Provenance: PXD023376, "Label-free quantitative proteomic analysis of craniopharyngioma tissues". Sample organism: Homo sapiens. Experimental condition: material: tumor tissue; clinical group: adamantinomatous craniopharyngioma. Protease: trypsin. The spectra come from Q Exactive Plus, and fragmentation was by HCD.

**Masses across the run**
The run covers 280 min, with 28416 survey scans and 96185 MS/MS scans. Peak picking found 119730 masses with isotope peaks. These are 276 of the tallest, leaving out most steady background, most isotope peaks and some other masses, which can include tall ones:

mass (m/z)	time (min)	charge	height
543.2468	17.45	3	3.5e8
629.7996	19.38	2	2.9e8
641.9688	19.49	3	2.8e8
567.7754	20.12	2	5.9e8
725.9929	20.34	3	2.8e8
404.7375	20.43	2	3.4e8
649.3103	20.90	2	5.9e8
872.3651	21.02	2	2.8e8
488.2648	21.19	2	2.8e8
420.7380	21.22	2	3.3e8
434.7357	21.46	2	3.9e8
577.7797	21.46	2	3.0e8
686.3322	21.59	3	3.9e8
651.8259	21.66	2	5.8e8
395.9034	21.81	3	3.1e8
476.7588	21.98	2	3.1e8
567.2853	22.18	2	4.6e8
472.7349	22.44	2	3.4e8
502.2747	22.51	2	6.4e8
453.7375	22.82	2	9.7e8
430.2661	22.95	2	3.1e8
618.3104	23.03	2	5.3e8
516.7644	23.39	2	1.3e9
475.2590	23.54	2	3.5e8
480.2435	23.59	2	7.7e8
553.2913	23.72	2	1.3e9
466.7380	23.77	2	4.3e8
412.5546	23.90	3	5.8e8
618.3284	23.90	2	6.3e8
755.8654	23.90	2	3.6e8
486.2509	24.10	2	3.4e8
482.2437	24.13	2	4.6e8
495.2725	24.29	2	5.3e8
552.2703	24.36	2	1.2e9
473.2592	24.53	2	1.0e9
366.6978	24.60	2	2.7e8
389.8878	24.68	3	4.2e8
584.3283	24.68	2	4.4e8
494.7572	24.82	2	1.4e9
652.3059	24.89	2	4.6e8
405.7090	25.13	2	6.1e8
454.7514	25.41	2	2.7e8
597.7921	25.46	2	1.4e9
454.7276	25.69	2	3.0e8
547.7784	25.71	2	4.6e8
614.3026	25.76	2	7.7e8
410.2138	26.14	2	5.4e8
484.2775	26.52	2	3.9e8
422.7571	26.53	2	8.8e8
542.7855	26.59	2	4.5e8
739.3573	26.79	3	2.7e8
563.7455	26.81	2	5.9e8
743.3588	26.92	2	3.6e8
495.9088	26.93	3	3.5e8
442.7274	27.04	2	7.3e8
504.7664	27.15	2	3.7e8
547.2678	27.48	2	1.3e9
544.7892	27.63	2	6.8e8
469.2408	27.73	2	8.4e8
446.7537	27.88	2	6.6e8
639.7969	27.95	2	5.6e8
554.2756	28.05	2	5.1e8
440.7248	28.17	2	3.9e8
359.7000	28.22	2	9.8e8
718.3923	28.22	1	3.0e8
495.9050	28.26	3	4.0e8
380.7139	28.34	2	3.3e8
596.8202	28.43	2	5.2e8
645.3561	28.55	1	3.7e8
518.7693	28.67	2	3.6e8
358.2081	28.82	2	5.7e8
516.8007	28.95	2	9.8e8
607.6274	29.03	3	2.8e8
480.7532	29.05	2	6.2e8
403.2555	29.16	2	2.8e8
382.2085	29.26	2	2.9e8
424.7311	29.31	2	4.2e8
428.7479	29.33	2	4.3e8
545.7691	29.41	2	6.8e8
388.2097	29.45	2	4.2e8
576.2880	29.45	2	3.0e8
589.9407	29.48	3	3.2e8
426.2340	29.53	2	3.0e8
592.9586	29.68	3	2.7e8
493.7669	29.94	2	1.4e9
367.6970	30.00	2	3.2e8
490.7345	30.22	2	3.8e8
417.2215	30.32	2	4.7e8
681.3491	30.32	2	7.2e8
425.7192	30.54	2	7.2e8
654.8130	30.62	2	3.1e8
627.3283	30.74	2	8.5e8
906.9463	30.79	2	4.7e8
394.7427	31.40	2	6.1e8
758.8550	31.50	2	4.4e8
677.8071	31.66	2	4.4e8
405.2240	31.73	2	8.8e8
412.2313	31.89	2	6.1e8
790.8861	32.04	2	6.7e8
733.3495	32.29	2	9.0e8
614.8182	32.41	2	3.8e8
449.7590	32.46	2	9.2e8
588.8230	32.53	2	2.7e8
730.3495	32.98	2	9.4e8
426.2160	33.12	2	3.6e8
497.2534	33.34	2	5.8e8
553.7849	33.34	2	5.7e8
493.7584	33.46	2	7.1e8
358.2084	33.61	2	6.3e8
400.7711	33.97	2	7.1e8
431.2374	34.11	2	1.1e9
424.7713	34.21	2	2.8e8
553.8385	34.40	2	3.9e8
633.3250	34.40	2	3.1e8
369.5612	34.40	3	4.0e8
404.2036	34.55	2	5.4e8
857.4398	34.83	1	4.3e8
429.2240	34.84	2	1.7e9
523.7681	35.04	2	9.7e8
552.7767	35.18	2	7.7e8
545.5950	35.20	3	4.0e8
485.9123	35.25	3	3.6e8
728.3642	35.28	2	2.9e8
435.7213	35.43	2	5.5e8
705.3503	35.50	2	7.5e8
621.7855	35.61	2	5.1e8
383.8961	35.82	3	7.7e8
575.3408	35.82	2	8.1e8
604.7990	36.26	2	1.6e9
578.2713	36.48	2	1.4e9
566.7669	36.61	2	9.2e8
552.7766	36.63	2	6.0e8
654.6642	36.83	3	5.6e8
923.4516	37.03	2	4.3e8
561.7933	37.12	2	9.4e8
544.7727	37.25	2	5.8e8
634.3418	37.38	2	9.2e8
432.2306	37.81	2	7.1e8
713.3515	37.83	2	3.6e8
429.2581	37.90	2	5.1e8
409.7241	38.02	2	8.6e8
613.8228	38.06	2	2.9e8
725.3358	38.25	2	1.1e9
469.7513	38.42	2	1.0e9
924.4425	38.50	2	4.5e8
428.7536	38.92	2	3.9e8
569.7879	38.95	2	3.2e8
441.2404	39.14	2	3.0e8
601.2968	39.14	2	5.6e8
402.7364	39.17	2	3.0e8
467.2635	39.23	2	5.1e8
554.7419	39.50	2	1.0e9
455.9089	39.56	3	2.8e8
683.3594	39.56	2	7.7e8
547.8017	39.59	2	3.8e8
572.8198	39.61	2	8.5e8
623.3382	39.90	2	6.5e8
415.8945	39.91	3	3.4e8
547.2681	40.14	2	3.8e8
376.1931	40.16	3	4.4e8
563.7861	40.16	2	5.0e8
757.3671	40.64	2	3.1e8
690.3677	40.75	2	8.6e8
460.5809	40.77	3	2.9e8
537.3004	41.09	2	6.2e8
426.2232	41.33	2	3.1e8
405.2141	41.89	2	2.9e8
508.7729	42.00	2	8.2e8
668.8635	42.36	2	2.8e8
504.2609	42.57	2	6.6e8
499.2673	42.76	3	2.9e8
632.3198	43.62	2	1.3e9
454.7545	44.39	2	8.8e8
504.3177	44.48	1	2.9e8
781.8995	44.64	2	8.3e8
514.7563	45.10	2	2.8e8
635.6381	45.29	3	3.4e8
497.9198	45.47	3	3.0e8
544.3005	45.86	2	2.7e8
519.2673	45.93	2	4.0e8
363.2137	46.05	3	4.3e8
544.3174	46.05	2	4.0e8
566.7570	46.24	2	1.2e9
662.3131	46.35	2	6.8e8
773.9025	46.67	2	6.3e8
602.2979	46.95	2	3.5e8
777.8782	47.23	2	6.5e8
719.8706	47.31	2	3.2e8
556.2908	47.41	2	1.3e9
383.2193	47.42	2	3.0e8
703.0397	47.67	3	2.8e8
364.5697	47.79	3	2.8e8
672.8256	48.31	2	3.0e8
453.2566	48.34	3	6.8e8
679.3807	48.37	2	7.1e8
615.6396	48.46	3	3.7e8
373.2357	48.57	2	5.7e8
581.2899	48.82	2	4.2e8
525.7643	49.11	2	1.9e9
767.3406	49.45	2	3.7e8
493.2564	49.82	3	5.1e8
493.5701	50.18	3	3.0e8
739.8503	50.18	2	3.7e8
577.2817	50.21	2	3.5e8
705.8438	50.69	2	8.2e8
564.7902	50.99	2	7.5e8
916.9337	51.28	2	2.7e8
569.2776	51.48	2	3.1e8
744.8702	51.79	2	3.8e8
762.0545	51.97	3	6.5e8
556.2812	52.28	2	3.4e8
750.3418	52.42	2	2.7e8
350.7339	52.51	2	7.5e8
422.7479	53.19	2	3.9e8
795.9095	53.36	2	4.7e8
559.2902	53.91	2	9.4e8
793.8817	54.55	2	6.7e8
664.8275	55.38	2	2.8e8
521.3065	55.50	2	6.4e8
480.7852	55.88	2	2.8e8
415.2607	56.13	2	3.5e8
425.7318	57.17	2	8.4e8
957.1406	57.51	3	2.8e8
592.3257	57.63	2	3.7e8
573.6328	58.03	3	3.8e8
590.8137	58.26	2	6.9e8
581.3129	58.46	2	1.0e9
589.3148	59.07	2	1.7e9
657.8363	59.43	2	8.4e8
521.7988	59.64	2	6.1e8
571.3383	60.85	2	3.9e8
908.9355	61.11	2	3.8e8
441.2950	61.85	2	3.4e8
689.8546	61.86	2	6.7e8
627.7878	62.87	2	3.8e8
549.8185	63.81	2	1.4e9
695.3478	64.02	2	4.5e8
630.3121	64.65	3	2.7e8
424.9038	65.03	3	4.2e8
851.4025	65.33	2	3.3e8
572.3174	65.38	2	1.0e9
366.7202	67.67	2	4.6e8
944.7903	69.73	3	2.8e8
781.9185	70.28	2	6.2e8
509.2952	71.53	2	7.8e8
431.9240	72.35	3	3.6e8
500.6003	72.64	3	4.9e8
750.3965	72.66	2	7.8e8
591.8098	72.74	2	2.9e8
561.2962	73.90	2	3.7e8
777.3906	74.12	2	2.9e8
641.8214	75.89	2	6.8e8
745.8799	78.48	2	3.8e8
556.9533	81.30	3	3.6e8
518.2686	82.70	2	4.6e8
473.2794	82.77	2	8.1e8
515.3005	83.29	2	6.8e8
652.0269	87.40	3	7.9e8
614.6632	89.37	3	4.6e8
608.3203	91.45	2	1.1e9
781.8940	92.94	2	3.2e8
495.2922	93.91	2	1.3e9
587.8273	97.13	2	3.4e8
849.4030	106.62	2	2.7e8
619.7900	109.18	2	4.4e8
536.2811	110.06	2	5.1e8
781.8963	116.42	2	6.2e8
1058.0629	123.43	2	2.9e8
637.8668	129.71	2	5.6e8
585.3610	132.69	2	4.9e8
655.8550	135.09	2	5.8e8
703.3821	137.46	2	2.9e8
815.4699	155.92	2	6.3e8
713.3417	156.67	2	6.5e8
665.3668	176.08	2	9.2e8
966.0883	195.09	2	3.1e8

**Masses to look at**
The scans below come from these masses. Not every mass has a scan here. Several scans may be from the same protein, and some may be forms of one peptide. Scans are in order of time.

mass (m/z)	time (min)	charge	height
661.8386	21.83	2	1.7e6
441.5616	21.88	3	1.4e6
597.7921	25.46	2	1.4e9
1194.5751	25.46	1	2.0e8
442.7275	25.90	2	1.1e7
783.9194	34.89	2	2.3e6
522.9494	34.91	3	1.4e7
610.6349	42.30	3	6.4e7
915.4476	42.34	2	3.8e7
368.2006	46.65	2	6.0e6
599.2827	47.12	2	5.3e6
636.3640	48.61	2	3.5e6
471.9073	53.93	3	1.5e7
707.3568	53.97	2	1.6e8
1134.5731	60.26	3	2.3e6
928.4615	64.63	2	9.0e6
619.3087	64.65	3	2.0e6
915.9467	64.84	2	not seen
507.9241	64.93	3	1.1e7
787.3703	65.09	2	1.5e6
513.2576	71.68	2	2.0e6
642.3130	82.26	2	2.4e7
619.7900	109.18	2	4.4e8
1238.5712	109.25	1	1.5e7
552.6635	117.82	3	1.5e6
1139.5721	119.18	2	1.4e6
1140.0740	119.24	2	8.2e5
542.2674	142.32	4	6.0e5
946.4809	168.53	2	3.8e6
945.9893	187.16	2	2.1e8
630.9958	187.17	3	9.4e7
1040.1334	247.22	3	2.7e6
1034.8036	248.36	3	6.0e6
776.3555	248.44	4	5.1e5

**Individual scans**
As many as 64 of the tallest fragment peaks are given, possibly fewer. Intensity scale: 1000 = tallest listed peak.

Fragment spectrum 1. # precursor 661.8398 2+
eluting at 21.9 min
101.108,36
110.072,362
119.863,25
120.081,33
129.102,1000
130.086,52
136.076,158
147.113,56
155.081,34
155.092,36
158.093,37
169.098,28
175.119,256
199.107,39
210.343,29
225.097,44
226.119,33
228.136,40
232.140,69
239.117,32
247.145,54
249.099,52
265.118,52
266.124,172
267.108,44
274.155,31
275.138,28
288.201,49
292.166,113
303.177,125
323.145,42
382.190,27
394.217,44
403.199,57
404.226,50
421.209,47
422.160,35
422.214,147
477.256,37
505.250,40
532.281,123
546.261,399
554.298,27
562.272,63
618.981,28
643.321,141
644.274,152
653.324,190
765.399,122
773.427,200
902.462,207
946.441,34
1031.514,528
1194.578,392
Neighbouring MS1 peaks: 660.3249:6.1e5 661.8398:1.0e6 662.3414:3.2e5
Proposed sequence: KYEELQQTAGR
Assignment confidence: confident
From: Keratin, type II cytoskeletal 5 (KRT5, P13647) (or a close relative)
Fragment ions: {"101.108": "a1", "136.076": "immonium Y", "158.093": "y1-NH3", "175.119": "y1", "232.140": "y2", "274.155": "b2-H2O", "275.138": "b2-NH3", "292.166": "b2", "303.177": "y3", "403.199": "b3-H2O", "404.226": "y4", "421.209": "b3", "532.281": "y5", "643.321": "y6-NH3", "653.324": "precursor-NH3^2", "773.427": "y7", "902.462": "y8", "1031.514": "y9", "1194.578": "y10"}

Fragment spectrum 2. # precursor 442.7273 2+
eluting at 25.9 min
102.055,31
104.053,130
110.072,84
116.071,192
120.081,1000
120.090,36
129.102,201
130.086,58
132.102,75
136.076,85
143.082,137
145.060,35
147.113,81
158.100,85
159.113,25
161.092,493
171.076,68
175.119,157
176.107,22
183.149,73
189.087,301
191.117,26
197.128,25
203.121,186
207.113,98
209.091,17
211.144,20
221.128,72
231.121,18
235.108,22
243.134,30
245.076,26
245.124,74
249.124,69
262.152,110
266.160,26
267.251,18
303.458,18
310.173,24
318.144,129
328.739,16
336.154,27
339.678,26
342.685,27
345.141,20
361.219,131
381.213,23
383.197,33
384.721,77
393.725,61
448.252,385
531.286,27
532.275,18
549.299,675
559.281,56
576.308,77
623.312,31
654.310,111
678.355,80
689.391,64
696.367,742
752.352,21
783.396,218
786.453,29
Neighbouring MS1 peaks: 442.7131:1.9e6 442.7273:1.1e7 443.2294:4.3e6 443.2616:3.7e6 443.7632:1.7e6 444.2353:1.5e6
Proposed sequence: TSFTSVSR
Assignment confidence: confident
From: Keratin, type II cytoskeletal 5 (KRT5, P13647) (or a close relative)
Fragment ions: {"120.081": "immonium F", "161.092": "a2", "171.076": "b2-H2O", "175.119": "y1", "189.087": "b2", "207.113": "int SF-CO", "221.128": "int FT-CO", "235.108": "int SF", "245.124": "y2-NH3", "249.124": "int FT", "262.152": "y2", "318.144": "b3-H2O", "336.154": "b3", "339.678": "y6-H2O^2", "361.219": "y3", "383.197": "y7-H2O^2", "448.252": "y4", "531.286": "y5-H2O", "532.275": "y5-NH3", "549.299": "y5", "678.355": "y6-H2O", "696.367": "y6", "783.396": "y7"}

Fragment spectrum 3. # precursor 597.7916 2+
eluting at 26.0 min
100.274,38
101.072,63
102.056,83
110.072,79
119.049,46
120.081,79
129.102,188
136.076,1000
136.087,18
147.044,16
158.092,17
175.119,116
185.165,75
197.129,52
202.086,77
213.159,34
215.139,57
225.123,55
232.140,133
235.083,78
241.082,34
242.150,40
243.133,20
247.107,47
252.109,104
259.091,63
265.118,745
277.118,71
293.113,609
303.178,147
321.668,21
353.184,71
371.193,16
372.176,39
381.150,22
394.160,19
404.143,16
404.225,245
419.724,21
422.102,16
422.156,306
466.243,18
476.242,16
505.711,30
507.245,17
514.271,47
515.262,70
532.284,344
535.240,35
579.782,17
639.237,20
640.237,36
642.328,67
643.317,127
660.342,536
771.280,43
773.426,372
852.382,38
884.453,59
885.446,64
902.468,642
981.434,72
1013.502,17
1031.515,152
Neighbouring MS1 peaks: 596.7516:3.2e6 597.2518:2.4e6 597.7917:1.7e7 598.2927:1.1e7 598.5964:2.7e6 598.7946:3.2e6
Against scan 1, this peptide measures about 128.10 Da lighter. Shared peaks include that scan's y1, y2, y3, y4, y5, y7, y8 and y9. Shifted by that mass: that scan's b3 to 293.113 (b2 here).
Proposed sequence: YEELQQTAGR
Assignment confidence: confident
From: Keratin, type II cytoskeletal 5 (KRT5, P13647) (or a close relative)
Fragment ions: {"101.072": "immonium Q", "102.056": "immonium E", "136.076": "immonium Y", "158.092": "y1-NH3", "175.119": "y1", "215.139": "int EL-CO", "225.123": "int EL-H2O", "232.140": "y2", "241.082": "int EE-H2O", "242.150": "int LQ", "243.133": "int EL", "259.091": "int EE", "265.118": "a2", "293.113": "b2", "303.178": "y3", "321.668": "y6-H2O^2", "353.184": "int ELQ-H2O", "371.193": "int ELQ", "372.176": "int EEL", "394.160": "a3", "404.143": "b3-H2O", "404.225": "y4", "422.156": "b3", "507.245": "a4", "514.271": "y5-H2O", "515.262": "y5-NH3", "532.284": "y5", "535.240": "b4", "642.328": "y6-H2O", "643.317": "y6-NH3", "660.342": "y6", "773.426": "y7", "884.453": "y8-H2O", "885.446": "y8-NH3", "902.468": "y8", "1013.502": "y9-H2O", "1031.515": "y9"}

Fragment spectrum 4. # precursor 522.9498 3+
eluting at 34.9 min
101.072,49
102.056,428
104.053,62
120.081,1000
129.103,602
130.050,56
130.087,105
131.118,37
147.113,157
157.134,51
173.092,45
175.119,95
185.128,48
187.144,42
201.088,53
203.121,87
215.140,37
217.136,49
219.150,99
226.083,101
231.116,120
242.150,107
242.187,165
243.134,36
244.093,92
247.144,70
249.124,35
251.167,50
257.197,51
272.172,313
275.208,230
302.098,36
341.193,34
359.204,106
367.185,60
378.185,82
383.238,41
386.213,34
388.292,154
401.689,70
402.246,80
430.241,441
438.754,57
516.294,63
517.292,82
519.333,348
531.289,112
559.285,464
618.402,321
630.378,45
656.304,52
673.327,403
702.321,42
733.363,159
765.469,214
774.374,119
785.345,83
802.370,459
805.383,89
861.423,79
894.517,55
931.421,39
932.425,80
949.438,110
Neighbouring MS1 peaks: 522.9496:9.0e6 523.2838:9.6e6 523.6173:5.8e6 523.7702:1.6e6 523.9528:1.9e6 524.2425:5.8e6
Proposed sequence: RTTAENEFVMLKK
Assignment confidence: confident
From: Keratin, type II cytoskeletal 5 (KRT5, P13647) (or a close relative)
Fragment ions: {"102.056": "immonium E", "104.053": "immonium M", "120.081": "immonium F", "129.103": "y1-H2O", "130.087": "y1-NH3", "147.113": "y1", "173.092": "int TA", "201.088": "int AE", "203.121": "int VM-CO", "219.150": "int FV-CO", "226.083": "int EN-H2O", "231.116": "int VM", "242.187": "int LK", "244.093": "int EN", "247.144": "int FV", "257.197": "y2-H2O", "275.208": "y2", "341.193": "b3-H2O", "359.204": "b3", "378.185": "int FVM", "383.238": "y6^2", "388.292": "y3", "401.689": "b7^2", "402.246": "a4", "430.241": "b4", "438.754": "y7-H2O^2", "519.333": "y4", "531.289": "a5", "559.285": "b5", "618.402": "y5", "656.304": "b6-NH3", "673.327": "b6", "765.469": "y6", "774.374": "a7", "785.345": "b7-NH3", "802.370": "b7", "894.517": "y7", "931.421": "b8-H2O", "949.438": "b8"}

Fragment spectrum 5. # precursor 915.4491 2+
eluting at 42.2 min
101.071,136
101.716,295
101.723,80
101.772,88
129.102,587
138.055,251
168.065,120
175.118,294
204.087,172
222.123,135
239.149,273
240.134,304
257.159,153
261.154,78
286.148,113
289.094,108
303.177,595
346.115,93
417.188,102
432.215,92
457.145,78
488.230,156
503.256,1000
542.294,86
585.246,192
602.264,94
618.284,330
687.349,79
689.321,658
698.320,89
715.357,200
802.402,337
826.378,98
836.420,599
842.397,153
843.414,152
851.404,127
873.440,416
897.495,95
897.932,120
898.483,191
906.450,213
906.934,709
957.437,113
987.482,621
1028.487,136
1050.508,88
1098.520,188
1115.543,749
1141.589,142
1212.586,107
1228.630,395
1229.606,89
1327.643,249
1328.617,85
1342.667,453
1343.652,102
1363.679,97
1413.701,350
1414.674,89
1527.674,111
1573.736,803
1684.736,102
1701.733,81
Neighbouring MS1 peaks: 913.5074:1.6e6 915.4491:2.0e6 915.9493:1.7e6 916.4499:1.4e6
Proposed sequence: KQC[Carbamidomethyl]ANLQNAIADAEQR
Assignment confidence: confident
From: Keratin, type II cytoskeletal 5 (KRT5, P13647) (or a close relative)
Fragment ions: {"101.071": "immonium Q", "175.118": "y1", "239.149": "b2-H2O", "240.134": "b2-NH3", "257.159": "b2", "286.148": "y2-NH3", "289.094": "int QC[Carbamidomethyl]", "303.177": "y2", "346.115": "int C[Carbamidomethyl]AN", "417.188": "b3", "432.215": "y3", "488.230": "b4", "503.256": "y4", "585.246": "b5-NH3", "602.264": "b5", "618.284": "y5", "689.321": "y6", "698.320": "b6-NH3", "715.357": "b6", "802.402": "y7", "826.378": "b7-NH3", "842.397": "y15-H2O^2", "843.414": "b7", "851.404": "y15^2", "873.440": "y8", "906.450": "precursor-H2O^2", "906.934": "precursor-NH3^2", "987.482": "y9", "1028.487": "b9", "1098.520": "y10-NH3", "1115.543": "y10", "1141.589": "b10", "1228.630": "y11", "1327.643": "b12", "1342.667": "y12", "1413.701": "y13", "1573.736": "y14"}

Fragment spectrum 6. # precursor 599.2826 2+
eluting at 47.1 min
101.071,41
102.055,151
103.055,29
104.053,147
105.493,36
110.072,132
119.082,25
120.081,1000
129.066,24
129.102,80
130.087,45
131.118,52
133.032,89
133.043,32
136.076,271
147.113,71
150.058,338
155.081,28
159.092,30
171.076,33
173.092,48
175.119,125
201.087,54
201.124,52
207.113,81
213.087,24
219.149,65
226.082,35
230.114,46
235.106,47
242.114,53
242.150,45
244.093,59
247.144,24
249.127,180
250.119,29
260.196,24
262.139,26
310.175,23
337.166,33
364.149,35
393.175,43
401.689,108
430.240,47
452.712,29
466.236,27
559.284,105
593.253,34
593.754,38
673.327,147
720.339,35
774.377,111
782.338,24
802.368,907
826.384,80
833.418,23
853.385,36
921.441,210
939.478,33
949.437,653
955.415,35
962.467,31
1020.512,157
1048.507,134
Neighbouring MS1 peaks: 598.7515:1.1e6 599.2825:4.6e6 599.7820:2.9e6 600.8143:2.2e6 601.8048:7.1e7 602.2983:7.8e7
Against scan 4, this peptide measures about 369.28 Da lighter. The peaks in common include scan 4's b4, b5, b6, b7, b7^2 and b8. Shifted by that mass: that scan's y4 to 150.058 (y1 here), y5 to 249.127 (y2 here).
Proposed sequence: RTTAENEFVM
Assignment confidence: confident
From: Keratin, type II cytoskeletal 5 (KRT5, P13647) (or a close relative)
Fragment ions: {"102.055": "immonium E", "104.053": "immonium M", "120.081": "immonium F", "150.058": "y1", "155.081": "int TA-H2O", "173.092": "int TA", "201.087": "int AE", "219.149": "int FV-CO", "226.082": "int EN-H2O", "244.093": "int EN", "247.144": "int FV", "249.127": "y2", "337.166": "b6^2", "393.175": "b7-NH3^2", "401.689": "b7^2", "430.240": "b4", "559.284": "b5", "673.327": "b6", "774.377": "a7", "802.368": "b7", "921.441": "a8", "949.437": "b8", "1020.512": "a9", "1048.507": "b9"}

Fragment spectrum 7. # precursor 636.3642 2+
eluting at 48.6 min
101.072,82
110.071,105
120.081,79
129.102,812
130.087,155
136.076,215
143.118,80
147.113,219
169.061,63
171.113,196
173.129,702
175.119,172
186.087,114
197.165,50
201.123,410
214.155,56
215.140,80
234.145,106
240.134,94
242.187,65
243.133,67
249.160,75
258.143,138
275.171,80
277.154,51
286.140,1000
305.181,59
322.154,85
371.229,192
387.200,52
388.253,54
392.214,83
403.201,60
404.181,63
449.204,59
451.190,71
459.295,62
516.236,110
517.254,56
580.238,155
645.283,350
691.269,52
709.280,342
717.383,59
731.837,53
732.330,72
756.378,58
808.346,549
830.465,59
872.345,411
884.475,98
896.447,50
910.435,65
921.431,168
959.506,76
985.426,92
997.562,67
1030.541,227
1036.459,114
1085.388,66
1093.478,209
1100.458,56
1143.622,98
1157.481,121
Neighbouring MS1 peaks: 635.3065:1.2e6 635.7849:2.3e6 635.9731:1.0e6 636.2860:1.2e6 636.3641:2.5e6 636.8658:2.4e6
Proposed sequence: KLAELEEALQK
Assignment confidence: confident
From: Keratin, type II cytoskeletal 5 (KRT5, P13647) (or a close relative)
Fragment ions: {"101.072": "immonium Q", "129.102": "y1-H2O", "130.087": "y1-NH3", "147.113": "y1", "242.187": "b2", "258.143": "y2-NH3", "275.171": "y2", "371.229": "y3-NH3", "388.253": "y3", "459.295": "y4", "717.383": "y6", "830.465": "y7", "884.475": "b8", "959.506": "y8", "997.562": "b9", "1030.541": "y9", "1143.622": "y10"}

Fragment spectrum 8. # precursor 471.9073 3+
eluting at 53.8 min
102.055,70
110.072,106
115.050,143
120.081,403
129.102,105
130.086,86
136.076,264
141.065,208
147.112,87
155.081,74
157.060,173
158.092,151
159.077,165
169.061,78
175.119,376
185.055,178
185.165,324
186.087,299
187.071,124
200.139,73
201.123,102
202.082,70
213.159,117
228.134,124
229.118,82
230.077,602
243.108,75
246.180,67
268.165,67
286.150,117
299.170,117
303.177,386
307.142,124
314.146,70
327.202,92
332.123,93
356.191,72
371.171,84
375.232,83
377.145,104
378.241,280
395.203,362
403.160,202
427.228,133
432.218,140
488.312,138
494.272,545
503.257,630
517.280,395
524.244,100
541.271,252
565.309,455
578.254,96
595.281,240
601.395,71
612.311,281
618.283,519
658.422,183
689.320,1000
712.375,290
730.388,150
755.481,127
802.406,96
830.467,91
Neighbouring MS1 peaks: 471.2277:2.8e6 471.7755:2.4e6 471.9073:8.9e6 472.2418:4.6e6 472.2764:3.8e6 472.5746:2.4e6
Against scan 5, the neutral mass is about 416.18 Da lighter. Recurring here: scan 5's y1, y2, y3, y4, y5, y6 and y7. Moved by the same mass: scan 5's b6 to 299.170 (b3 here), b7 to 427.228 (b4 here), b9 to 612.311 (b6 here).
Proposed sequence: ANLQNAIADAEQR
Assignment confidence: confident
From: Keratin, type II cytoskeletal 5 (KRT5, P13647) (or a close relative)
Fragment ions: {"102.055": "immonium E", "158.092": "a2", "169.061": "b2-NH3", "175.119": "y1", "186.087": "b2", "286.150": "y2-NH3", "299.170": "b3", "303.177": "y2", "314.146": "int QNA", "356.191": "int NLQ", "427.228": "b4", "432.218": "y3", "503.257": "y4", "524.244": "b5-NH3", "541.271": "b5", "595.281": "b6-NH3", "612.311": "b6", "618.283": "y5", "689.320": "y6", "802.406": "y7"}

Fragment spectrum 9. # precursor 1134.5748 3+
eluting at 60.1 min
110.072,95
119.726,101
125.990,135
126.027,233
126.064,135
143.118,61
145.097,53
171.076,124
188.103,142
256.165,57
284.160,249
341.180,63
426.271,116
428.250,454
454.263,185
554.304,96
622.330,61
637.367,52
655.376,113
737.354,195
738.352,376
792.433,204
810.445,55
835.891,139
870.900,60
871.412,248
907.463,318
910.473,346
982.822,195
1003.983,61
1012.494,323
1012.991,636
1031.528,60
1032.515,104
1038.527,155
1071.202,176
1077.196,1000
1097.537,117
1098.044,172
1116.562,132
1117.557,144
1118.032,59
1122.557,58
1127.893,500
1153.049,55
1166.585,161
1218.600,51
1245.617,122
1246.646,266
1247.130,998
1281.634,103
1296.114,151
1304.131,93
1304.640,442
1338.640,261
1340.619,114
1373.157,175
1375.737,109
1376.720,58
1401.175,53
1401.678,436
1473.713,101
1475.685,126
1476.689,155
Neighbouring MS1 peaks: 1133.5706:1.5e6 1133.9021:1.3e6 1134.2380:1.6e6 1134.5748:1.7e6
Proposed sequence: IAAVGSRPIHC[Carbamidomethyl]GVRFGAGC[Carbamidomethyl]GMGFGDGRGVGLGPR selected as M+3
Assignment confidence: possible
From: Keratin, type II cuticular Hb4 (KRT84, Q9NSB2) (or a close relative), if the peptide is right
Fragment ions: {"110.072": "immonium H", "256.165": "b3", "637.367": "b7-H2O", "655.376": "b7", "1003.983": "b20-NH3^2", "1012.494": "b20^2", "1012.991": "b20^2 M+1", "1097.537": "b22-H2O^2", "1098.044": "b22-NH3^2", "1127.893": "precursor-NH3^3", "1401.175": "b28^2", "1401.678": "b28^2 M+1"}

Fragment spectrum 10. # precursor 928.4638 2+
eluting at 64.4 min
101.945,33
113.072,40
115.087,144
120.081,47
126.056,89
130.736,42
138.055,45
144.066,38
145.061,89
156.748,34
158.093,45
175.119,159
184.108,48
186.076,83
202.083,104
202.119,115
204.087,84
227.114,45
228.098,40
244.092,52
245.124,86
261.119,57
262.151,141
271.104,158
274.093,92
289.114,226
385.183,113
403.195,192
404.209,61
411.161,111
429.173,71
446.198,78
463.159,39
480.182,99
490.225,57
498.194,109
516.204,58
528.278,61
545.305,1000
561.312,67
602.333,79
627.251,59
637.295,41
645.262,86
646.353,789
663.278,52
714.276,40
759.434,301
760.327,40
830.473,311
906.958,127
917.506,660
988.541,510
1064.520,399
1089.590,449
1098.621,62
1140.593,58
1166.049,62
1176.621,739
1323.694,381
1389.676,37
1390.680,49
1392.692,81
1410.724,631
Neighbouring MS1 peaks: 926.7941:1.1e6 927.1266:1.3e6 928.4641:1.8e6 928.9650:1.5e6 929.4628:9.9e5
Proposed sequence: SGGSR[Deamidated]SFSTASAITPSVSR
Assignment confidence: probable
From: Keratin, type II cytoskeletal 5 (KRT5, P13647) (or a close relative)
Fragment ions: {"120.081": "immonium F", "145.061": "b2", "158.093": "y1-NH3", "175.119": "y1", "202.083": "b3", "245.124": "y2-NH3", "261.119": "a4", "262.151": "y2", "271.104": "b4-H2O", "289.114": "b4", "429.173": "b5-NH3", "446.198": "b5", "516.204": "b6-NH3", "528.278": "y5-NH3", "545.305": "y5", "646.353": "y6", "663.278": "b7-NH3", "759.434": "y7", "830.473": "y8", "917.506": "y9", "988.541": "y10", "1089.590": "y11", "1176.621": "y12", "1323.694": "y13", "1410.724": "y14"}

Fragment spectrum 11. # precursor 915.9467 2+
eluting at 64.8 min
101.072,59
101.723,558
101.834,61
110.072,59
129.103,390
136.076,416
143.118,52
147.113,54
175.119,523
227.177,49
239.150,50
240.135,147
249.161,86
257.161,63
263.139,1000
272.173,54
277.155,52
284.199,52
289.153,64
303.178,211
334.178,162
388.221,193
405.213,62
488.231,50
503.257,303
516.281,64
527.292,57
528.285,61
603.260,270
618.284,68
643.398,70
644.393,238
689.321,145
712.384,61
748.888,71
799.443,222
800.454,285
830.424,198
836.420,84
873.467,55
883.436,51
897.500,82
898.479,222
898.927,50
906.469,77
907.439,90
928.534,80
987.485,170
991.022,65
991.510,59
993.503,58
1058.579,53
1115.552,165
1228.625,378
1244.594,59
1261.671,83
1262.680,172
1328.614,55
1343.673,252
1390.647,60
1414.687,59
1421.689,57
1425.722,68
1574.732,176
Relative to scan 5, the neutral mass is about 1.00 Da heavier. Shared peaks include scan 5's y1, y2, y4, y5, y6, y9, y10 and y11. Shifted by that mass: scan 5's b5 to 603.260, b12 to 1328.614, y12 to 1343.673, y13 to 1414.687, y14 to 1574.732.
Proposed sequence: KQC[Carbamidomethyl]AN[Deamidated]LQNAIADAEQR
Assignment confidence: confident
From: Keratin, type II cytoskeletal 5 (KRT5, P13647) (or a close relative)
Fragment ions: {"101.072": "immonium Q", "175.119": "y1", "239.150": "b2-H2O", "240.135": "b2-NH3", "257.161": "b2", "303.178": "y2", "488.231": "b4", "503.257": "y4", "603.260": "b5", "618.284": "y5", "689.321": "y6", "907.439": "precursor-NH3^2", "987.485": "y9", "1115.552": "y10", "1228.625": "y11", "1328.614": "b12", "1343.673": "y12", "1414.687": "y13", "1574.732": "y14"}

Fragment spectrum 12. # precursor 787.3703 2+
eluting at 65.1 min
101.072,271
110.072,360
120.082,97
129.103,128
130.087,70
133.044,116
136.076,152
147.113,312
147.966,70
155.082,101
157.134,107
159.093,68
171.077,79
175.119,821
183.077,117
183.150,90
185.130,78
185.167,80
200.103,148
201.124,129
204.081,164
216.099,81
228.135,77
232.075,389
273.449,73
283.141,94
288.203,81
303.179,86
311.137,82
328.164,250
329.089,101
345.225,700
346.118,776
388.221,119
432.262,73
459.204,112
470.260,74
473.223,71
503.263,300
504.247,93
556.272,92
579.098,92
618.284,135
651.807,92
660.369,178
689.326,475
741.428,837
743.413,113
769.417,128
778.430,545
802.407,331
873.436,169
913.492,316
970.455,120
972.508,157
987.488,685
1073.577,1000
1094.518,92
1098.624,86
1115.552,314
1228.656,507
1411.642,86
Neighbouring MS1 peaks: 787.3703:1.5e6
Compared with scan 8, the neutral mass is about 160.03 Da heavier. The peaks in common include scan 8's y1, y2, y4, y5, y6 and y7. Moved by the same mass: that scan's b2 to 346.118 (b3 here), b3 to 459.204 (b4 here).
Proposed sequence: C[Carbamidomethyl]ANLQNAIADAEQR
Assignment confidence: confident
From: Keratin, type II cytoskeletal 5 (KRT5, P13647) (or a close relative)
Fragment ions: {"101.072": "immonium Q", "133.044": "a1", "175.119": "y1", "204.081": "a2", "232.075": "b2", "303.179": "y2", "329.089": "b3-NH3", "346.118": "b3", "459.204": "b4", "503.263": "y4", "618.284": "y5", "689.326": "y6", "802.407": "y7", "873.436": "y8", "970.455": "y9-NH3", "987.488": "y9", "1115.552": "y10"}

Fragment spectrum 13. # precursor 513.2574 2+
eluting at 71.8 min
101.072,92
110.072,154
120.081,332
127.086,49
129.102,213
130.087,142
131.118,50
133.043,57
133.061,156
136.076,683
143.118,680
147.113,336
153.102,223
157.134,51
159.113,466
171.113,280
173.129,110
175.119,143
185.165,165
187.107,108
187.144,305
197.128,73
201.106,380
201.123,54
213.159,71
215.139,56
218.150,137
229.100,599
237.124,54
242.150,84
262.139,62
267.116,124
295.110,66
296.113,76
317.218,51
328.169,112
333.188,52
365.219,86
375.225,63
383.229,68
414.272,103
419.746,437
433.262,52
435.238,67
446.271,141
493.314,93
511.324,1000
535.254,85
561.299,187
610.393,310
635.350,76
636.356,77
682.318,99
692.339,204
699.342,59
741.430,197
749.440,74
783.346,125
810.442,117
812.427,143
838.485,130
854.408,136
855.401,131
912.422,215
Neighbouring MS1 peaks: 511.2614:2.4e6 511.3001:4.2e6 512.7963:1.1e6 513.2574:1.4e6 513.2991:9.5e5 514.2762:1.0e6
Proposed sequence: LGYMDLASR
Assignment confidence: confident
From: Leucyl-cystinyl aminopeptidase (LNPEP, Q9UIQ6)
Fragment ions: {"136.076": "immonium Y", "143.118": "a2", "153.102": "b2-H2O", "171.113": "b2", "175.119": "y1", "333.188": "y3", "446.271": "y4", "561.299": "y5", "692.339": "y6", "855.401": "y7", "912.422": "y8"}

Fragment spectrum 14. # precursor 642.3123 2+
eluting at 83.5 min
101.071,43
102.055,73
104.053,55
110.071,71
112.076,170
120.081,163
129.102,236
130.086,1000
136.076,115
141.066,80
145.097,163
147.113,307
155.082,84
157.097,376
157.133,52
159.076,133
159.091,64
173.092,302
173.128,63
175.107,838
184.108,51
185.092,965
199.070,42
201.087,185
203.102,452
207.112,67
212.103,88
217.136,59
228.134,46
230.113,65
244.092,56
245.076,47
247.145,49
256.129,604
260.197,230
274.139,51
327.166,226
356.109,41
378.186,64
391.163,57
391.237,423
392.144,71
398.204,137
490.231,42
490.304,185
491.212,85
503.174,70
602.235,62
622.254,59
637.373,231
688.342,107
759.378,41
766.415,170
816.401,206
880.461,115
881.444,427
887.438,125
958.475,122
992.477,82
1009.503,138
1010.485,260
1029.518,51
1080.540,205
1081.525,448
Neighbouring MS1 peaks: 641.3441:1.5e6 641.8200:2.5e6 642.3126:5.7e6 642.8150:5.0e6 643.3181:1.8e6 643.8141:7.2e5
Proposed sequence: TTAEN[Deamidated]EFVMLK
Assignment confidence: confident
From: Keratin, type II cytoskeletal 5 (KRT5, P13647) (or a close relative)
Fragment ions: {"102.055": "immonium E", "104.053": "immonium M", "120.081": "immonium F", "129.102": "y1-H2O", "130.086": "y1-NH3", "145.097": "int TA-CO", "147.113": "y1", "155.082": "int TA-H2O", "173.092": "int TA", "175.107": "a2", "185.092": "b2-H2O", "201.087": "int AE", "203.102": "b2", "245.076": "int EN[Deamidated]", "247.145": "int FV", "256.129": "b3-H2O", "260.197": "y2", "274.139": "b3", "378.186": "int FVM", "391.237": "y3", "392.144": "int N[Deamidated]EF", "490.304": "y4", "491.212": "int N[Deamidated]EFV", "637.373": "y5", "766.415": "y6", "881.444": "y7", "992.477": "y8-H2O", "1010.485": "y8", "1081.525": "y9"}

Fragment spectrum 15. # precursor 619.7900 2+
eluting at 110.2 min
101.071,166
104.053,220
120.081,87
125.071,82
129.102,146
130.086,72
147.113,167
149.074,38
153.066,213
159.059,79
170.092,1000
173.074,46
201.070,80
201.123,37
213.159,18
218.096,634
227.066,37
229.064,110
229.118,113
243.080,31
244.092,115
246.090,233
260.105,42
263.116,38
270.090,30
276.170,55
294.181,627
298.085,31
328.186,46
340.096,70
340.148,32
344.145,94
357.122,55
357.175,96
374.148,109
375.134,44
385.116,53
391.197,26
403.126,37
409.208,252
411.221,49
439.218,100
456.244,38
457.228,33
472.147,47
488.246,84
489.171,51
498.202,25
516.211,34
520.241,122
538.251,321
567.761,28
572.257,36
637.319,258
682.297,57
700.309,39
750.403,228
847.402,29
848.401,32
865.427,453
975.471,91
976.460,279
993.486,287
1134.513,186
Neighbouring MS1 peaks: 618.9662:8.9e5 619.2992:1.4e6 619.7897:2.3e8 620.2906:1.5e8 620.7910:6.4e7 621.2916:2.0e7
Proposed sequence: NMQDLVEDFK
Assignment confidence: confident
From: Keratin, type II cytoskeletal 5 (KRT5, P13647) (or a close relative)
Fragment ions: {"101.071": "immonium Q", "104.053": "immonium M", "120.081": "immonium F", "129.102": "y1-H2O", "130.086": "y1-NH3", "147.113": "y1", "201.123": "int DL-CO", "213.159": "int LV", "218.096": "a2", "229.064": "b2-NH3", "229.118": "int DL", "244.092": "int QD", "246.090": "b2", "260.105": "int MQ", "276.170": "y2-H2O", "294.181": "y2", "328.186": "int DLV", "344.145": "int VED", "357.122": "b3-NH3", "357.175": "int QDL", "374.148": "b3", "375.134": "int MQD", "391.197": "y3-H2O", "409.208": "y3", "456.244": "int QDLV", "457.228": "int DLVE", "472.147": "b4-NH3", "488.246": "y8-H2O^2", "489.171": "b4", "520.241": "y4-H2O", "538.251": "y4", "637.319": "y5", "750.403": "y6", "848.401": "y7-NH3", "865.427": "y7", "975.471": "y8-H2O", "976.460": "y8-NH3", "993.486": "y8"}

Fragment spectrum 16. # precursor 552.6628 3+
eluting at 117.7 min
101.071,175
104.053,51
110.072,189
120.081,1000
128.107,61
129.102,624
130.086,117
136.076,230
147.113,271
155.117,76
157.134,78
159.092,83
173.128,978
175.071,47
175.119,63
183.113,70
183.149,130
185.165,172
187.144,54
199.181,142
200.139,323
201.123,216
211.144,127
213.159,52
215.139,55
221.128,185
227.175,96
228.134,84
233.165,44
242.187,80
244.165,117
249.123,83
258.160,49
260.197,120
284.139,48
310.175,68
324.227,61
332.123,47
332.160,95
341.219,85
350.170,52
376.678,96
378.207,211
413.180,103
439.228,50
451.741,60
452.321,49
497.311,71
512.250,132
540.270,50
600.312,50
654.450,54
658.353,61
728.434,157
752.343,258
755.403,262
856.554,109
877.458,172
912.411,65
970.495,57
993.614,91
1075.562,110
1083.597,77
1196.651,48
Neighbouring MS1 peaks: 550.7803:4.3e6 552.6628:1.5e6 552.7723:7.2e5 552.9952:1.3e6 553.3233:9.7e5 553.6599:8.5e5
Proposed sequence: TVYSVLHTTPAILLK
Assignment confidence: confident
From: Polypeptide N-acetylgalactosaminyltransferase 6 (GALNT6, Q8NCL4)
Fragment ions: {"110.072": "immonium H", "129.102": "y1-H2O", "130.086": "y1-NH3", "136.076": "immonium Y", "147.113": "y1", "173.128": "a2", "183.113": "b2-H2O", "187.144": "y3^2", "201.123": "b2", "242.187": "y2-H2O", "260.197": "y2", "332.160": "int VYS-H2O", "350.170": "int VYS", "497.311": "y9^2", "654.450": "y6", "728.434": "y13^2", "856.554": "y8", "993.614": "y9"}

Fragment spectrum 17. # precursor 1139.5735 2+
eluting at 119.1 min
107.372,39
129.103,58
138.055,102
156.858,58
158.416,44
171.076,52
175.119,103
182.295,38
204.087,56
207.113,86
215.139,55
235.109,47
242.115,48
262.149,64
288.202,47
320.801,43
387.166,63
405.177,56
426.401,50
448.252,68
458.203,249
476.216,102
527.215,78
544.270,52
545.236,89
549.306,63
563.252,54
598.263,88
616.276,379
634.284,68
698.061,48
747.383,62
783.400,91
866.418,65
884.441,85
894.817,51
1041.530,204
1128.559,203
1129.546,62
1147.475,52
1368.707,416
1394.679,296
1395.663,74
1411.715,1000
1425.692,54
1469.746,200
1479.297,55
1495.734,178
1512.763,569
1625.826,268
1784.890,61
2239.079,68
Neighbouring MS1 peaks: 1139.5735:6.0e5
Proposed sequence: SFSTASAITPSVSRTSFTSVSR selected as M+2
Assignment confidence: probable
From: Keratin, type II cytoskeletal 5 (KRT5, P13647) (or a close relative)
Fragment ions: {"175.119": "y1", "207.113": "a2", "235.109": "b2", "262.149": "y2", "405.177": "b4-H2O", "448.252": "y4", "476.216": "b5-H2O", "549.306": "y5", "563.252": "b6-H2O", "634.284": "b7-H2O", "747.383": "b15^2", "783.400": "y7", "866.418": "b9", "884.441": "y8"}

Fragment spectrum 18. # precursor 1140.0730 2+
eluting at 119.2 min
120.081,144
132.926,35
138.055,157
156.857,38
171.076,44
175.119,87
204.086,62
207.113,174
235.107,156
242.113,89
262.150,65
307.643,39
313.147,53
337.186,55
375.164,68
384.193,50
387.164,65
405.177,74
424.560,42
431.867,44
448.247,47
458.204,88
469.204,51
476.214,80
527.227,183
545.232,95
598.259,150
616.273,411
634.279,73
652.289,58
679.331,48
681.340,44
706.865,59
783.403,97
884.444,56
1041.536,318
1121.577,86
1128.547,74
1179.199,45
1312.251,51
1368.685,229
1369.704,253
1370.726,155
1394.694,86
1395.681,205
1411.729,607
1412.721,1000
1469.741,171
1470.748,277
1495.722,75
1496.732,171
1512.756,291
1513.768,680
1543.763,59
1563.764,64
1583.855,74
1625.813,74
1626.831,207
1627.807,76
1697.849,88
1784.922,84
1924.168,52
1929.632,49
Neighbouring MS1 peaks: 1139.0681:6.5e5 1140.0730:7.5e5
Proposed sequence: SFSTASAITPSVSRTSFTSVSR selected as M+3
Assignment confidence: probable
From: Keratin, type II cytoskeletal 5 (KRT5, P13647) (or a close relative)
Fragment ions: {"120.081": "immonium F", "175.119": "y1", "207.113": "a2", "235.107": "b2", "262.150": "y2", "405.177": "b4-H2O", "448.247": "y4", "476.214": "b5-H2O", "634.279": "b7-H2O", "652.289": "b7", "679.331": "y6-NH3", "783.403": "y7", "884.444": "y8", "1563.764": "b16-NH3"}

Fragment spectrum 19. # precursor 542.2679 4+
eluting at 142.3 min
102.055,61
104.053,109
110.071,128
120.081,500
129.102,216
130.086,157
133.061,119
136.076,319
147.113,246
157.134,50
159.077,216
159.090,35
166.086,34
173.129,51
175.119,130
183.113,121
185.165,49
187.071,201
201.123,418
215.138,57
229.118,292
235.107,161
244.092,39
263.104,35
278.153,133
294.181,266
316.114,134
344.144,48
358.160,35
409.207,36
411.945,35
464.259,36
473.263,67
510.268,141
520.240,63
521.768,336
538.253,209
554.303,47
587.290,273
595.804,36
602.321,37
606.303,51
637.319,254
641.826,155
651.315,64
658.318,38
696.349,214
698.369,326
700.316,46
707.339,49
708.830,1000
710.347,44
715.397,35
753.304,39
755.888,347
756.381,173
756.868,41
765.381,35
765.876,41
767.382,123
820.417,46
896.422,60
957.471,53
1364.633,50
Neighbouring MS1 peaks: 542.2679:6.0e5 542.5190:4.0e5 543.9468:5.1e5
Compared with scan 15, the neutral mass is about 927.48 Da heavier. The peaks in common include scan 15's y1, y2, y3, y4 and y5.
Proposed sequence: GRLDSELRN[Deamidated]MQDLVEDFK
Assignment confidence: confident
From: Keratin, type II cytoskeletal 5 (KRT5, P13647) (or a close relative)
Fragment ions: {"102.055": "immonium E", "104.053": "immonium M", "120.081": "immonium F", "129.102": "y1-H2O", "130.086": "y1-NH3", "147.113": "y1", "201.123": "int LD-CO", "229.118": "int LD", "235.107": "int DF-CO", "244.092": "int QD", "263.104": "int DF", "294.181": "y2", "344.144": "int VED", "409.207": "y3", "464.259": "b8^2", "520.240": "y4-H2O", "521.768": "b9^2", "538.253": "y4", "587.290": "b10^2", "637.319": "y5", "651.315": "b11^2", "658.318": "b6", "700.316": "b12-NH3^2", "708.830": "b12^2", "756.381": "b13-H2O^2", "756.868": "b13-NH3^2", "765.381": "b13^2", "765.876": "b13^2 M+1"}

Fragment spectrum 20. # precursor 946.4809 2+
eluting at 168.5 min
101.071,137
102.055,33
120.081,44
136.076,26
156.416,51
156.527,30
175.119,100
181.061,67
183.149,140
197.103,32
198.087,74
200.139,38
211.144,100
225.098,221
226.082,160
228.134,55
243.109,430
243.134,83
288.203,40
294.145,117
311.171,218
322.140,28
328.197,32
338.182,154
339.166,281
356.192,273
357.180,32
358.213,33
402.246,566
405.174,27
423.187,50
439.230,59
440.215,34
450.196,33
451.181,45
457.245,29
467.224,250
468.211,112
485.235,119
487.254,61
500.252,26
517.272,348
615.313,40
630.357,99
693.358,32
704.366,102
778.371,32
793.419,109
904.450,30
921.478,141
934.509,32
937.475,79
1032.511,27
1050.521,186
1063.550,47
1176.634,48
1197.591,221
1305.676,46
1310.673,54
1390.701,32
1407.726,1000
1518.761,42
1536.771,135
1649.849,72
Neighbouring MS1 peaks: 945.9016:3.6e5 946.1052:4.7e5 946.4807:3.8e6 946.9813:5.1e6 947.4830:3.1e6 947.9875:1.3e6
Proposed sequence: QNLEPLFEQYIN[Deamidated]NLR
Assignment confidence: confident
From: Keratin, type II cytoskeletal 5 (KRT5, P13647) (or a close relative)
Fragment ions: {"101.071": "a1", "102.055": "immonium E", "120.081": "immonium F", "136.076": "immonium Y", "175.119": "y1", "183.149": "int PL-CO", "200.139": "int NL-CO", "211.144": "int PL", "225.098": "b2-H2O", "226.082": "b2-NH3", "228.134": "int NL", "243.109": "b2", "243.134": "int LE", "288.203": "y2", "328.197": "a3", "338.182": "b3-H2O", "339.166": "b3-NH3", "356.192": "b3", "358.213": "int PLF", "402.246": "y3", "405.174": "int FEQ", "467.224": "b4-H2O", "468.211": "b4-NH3", "485.235": "b4", "487.254": "int EPLF", "517.272": "y4", "615.313": "int PLFEQ", "630.357": "y5", "704.366": "y11^2", "778.371": "int PLFEQY", "793.419": "y6", "904.450": "y7-NH3", "921.478": "y7", "937.475": "precursor-H2O^2", "1032.511": "y8-H2O", "1050.521": "y8", "1197.591": "y9", "1310.673": "y10", "1390.701": "y11-NH3", "1407.726": "y11", "1518.761": "y12-H2O", "1536.771": "y12", "1649.849": "y13"}

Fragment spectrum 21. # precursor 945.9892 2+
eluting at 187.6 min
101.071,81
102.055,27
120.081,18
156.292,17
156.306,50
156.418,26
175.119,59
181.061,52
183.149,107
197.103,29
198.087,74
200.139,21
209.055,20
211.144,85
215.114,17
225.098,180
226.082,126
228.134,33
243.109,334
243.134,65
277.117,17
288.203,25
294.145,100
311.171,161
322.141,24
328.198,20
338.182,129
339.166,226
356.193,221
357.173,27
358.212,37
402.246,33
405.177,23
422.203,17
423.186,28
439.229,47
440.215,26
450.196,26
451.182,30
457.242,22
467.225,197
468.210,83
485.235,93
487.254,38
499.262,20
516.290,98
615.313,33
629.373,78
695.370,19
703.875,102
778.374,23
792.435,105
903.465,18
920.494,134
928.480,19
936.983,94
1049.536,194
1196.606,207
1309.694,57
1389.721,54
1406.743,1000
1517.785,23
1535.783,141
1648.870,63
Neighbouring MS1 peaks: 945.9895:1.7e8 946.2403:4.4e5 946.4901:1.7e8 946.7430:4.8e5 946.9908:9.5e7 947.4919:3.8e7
Against scan 20, the neutral mass is about 0.98 Da lighter. Recurring here: scan 20's b2, b3, b4, y1, y2 and y3. Moved by the same mass: scan 20's y4 to 516.290, y5 to 629.373, y6 to 792.435, y7 to 920.494, y8 to 1049.536.
Proposed sequence: QNLEPLFEQYINNLR
Assignment confidence: confident
From: Keratin, type II cytoskeletal 5 (KRT5, P13647) (or a close relative)
Fragment ions: {"101.071": "a1", "102.055": "immonium E", "120.081": "immonium F", "175.119": "y1", "183.149": "int PL-CO", "200.139": "int NL-CO", "211.144": "int PL", "215.114": "a2", "225.098": "b2-H2O", "226.082": "b2-NH3", "228.134": "int NL", "243.109": "b2", "243.134": "int LE", "277.117": "int FE", "288.203": "y2", "328.198": "a3", "338.182": "b3-H2O", "339.166": "b3-NH3", "356.193": "b3", "358.212": "int PLF", "402.246": "y3", "405.177": "int FEQ", "457.242": "a4", "467.225": "b4-H2O", "468.210": "b4-NH3", "485.235": "b4", "487.254": "int EPLF", "499.262": "y4-NH3", "516.290": "y4", "615.313": "int PLFEQ", "629.373": "y5", "695.370": "b6", "703.875": "y11^2", "778.374": "int PLFEQY", "792.435": "y6", "903.465": "y7-NH3", "920.494": "y7", "936.983": "precursor-H2O^2", "1049.536": "y8", "1196.606": "y9", "1309.694": "y10", "1389.721": "y11-NH3", "1406.743": "y11", "1517.785": "y12-H2O", "1535.783": "y12", "1648.870": "y13"}

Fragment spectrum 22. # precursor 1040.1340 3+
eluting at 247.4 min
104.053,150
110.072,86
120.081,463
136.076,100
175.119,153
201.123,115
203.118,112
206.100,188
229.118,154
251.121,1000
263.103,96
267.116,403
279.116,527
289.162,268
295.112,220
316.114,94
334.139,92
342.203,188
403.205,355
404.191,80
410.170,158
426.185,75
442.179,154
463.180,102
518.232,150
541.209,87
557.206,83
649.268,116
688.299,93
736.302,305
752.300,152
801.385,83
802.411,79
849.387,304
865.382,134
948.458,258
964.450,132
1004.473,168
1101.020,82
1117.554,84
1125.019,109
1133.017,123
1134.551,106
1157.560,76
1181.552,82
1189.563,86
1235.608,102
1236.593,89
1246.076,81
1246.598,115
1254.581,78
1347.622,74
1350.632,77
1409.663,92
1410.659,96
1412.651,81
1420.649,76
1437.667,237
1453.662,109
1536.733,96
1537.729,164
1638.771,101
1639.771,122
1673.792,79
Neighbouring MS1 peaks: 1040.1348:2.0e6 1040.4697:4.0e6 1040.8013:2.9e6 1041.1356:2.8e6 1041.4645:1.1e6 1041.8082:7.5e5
Proposed sequence: M[Oxidation]FFDAELSQMQTHVSDTSVVLSMDNNR
Assignment confidence: likely
Close rivals: MFFDAELSQM[Oxidation]QTHVSDTSVVLSMDNNR (unlikely)
Positional isomers that this scan does not fully resolve.
From: Keratin, type II cytoskeletal 5 (KRT5, P13647) (or a close relative)
Fragment ions (first sequence): {"104.053": "immonium M", "110.072": "immonium H", "120.081": "immonium F", "175.119": "y1", "201.123": "int LS", "263.103": "int FD", "267.116": "a2", "289.162": "y2", "295.112": "b2", "316.114": "int DAE", "334.139": "int FDA", "403.205": "y3", "410.170": "int FFD", "442.179": "b3", "463.180": "int FDAE", "518.232": "y4", "557.206": "b4", "649.268": "y5", "736.302": "y6", "849.387": "y7", "948.458": "y8", "1125.019": "y20^2", "1134.551": "y10", "1181.552": "y21^2", "1235.608": "y11", "1246.076": "y22^2", "1350.632": "y12", "1412.651": "y25^2", "1420.649": "y13-NH3", "1437.667": "y13", "1536.733": "y14", "1537.729": "y14 M+1", "1673.792": "y15"}

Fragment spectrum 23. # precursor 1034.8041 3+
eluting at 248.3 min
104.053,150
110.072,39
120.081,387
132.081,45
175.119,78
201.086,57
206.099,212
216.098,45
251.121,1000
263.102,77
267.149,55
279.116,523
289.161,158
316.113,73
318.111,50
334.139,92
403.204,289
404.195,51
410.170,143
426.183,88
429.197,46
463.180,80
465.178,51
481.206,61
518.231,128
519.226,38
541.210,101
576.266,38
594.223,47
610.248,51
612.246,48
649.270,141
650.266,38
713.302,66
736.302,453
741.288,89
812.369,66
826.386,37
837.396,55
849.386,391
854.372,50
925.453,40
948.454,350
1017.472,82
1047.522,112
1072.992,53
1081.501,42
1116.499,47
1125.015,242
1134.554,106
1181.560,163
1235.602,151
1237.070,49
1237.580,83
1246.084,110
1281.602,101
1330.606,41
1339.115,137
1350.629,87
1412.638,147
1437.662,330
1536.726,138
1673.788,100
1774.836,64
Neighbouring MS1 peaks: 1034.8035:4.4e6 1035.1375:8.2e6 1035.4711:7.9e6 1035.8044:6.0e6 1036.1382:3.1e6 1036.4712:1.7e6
Proposed sequence: MFFDAELSQMQTHVSDTSVVLSMDNNR
Assignment confidence: confident
From: Keratin, type II cytoskeletal 5 (KRT5, P13647) (or a close relative)
Fragment ions: {"104.053": "immonium M", "110.072": "immonium H", "120.081": "immonium F", "175.119": "y1", "201.086": "int AE", "216.098": "int SQ", "251.121": "a2", "263.102": "int FD", "279.116": "b2", "289.161": "y2", "316.113": "int DAE", "334.139": "int FDA", "403.204": "y3", "410.170": "int FFD", "426.183": "b3", "429.197": "int DAEL", "463.180": "int FDAE", "481.206": "int FFDA", "518.231": "y4", "541.210": "b4", "612.246": "b5", "649.270": "y5", "736.302": "y6", "741.288": "b6", "837.396": "y15^2", "849.386": "y7", "854.372": "b7", "948.454": "y8", "1017.472": "y18^2", "1047.522": "y9", "1072.992": "y19-NH3^2", "1081.501": "y19^2", "1116.499": "y20-NH3^2", "1125.015": "y20^2", "1134.554": "y10", "1181.560": "y21^2", "1235.602": "y11", "1237.070": "y22-H2O^2", "1237.580": "y22-H2O^2 M+1", "1246.084": "y22^2", "1281.602": "y23^2", "1330.606": "y24-NH3^2", "1339.115": "y24^2", "1350.629": "y12", "1412.638": "y25^2", "1437.662": "y13", "1536.726": "y14", "1673.788": "y15", "1774.836": "y16"}

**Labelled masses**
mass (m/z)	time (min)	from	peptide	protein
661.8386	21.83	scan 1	KYEELQQTAGR	KRT5 (or a close relative)
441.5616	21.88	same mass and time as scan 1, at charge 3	KYEELQQTAGR	KRT5 (or a close relative)
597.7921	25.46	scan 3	YEELQQTAGR	KRT5 (or a close relative)
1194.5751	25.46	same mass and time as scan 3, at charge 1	YEELQQTAGR	KRT5 (or a close relative)
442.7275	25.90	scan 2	TSFTSVSR	KRT5 (or a close relative)
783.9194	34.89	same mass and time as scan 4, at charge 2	RTTAENEFVMLKK	KRT5 (or a close relative)
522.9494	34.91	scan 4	RTTAENEFVMLKK	KRT5 (or a close relative)
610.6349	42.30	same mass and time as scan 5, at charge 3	KQC[Carbamidomethyl]ANLQNAIADAEQR	KRT5 (or a close relative)
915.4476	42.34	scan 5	KQC[Carbamidomethyl]ANLQNAIADAEQR	KRT5 (or a close relative)
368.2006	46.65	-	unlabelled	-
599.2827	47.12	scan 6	RTTAENEFVM	KRT5 (or a close relative)
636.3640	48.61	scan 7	KLAELEEALQK	KRT5 (or a close relative)
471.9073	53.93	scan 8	ANLQNAIADAEQR	KRT5 (or a close relative)
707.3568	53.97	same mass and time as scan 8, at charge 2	ANLQNAIADAEQR	KRT5 (or a close relative)
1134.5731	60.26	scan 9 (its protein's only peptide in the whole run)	IAAVGSRPIHC[Carbamidomethyl]GVRFGAGC[Carbamidomethyl]GMGFGDGRGVGLGPR selected as M+3 (only a guess)	KRT84 (or a close relative), if the peptide is right (rests on one peptide)
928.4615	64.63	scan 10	SGGSR[Deamidated]SFSTASAITPSVSR	KRT5 (or a close relative)
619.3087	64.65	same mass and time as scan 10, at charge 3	SGGSR[Deamidated]SFSTASAITPSVSR	KRT5 (or a close relative)
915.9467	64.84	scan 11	KQC[Carbamidomethyl]AN[Deamidated]LQNAIADAEQR	KRT5 (or a close relative)
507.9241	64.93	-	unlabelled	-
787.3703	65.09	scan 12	C[Carbamidomethyl]ANLQNAIADAEQR	KRT5 (or a close relative)
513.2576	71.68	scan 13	LGYMDLASR	LNPEP
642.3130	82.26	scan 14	TTAEN[Deamidated]EFVMLK	KRT5 (or a close relative)
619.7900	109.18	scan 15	NMQDLVEDFK	KRT5 (or a close relative)
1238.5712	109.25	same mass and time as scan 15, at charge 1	NMQDLVEDFK	KRT5 (or a close relative)
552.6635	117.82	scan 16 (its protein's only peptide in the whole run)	TVYSVLHTTPAILLK	GALNT6 (rests on one peptide)
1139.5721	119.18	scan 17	SFSTASAITPSVSRTSFTSVSR selected as M+2	KRT5 (or a close relative)
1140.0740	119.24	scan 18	SFSTASAITPSVSRTSFTSVSR selected as M+3	KRT5 (or a close relative)
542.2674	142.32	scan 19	GRLDSELRN[Deamidated]MQDLVEDFK	KRT5 (or a close relative)
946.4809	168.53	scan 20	QNLEPLFEQYIN[Deamidated]NLR	KRT5 (or a close relative)
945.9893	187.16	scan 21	QNLEPLFEQYINNLR	KRT5 (or a close relative)
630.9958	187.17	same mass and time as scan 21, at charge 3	QNLEPLFEQYINNLR	KRT5 (or a close relative)
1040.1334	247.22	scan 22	M[Oxidation]FFDAELSQMQTHVSDTSVVLSMDNNR (site uncertain)	KRT5 (or a close relative)
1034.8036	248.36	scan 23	MFFDAELSQMQTHVSDTSVVLSMDNNR	KRT5 (or a close relative)
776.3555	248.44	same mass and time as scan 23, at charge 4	MFFDAELSQMQTHVSDTSVVLSMDNNR	KRT5 (or a close relative)

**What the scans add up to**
- Scans 1, 2, 3, 4, 5, 6, 7, 8, 10, 11, 12, 14, 15, 17, 18, 19, 20, 21, 22 and 23: 16 peptides of Keratin, type II cytoskeletal 5 (KRT5, P13647). These scans cover residues 11-37, 213-227, 238-255, 265-277, 305-331, 364-374, 405-420 and 431-441 of its 590 residues. 1 of the peptides could also come from a close relative.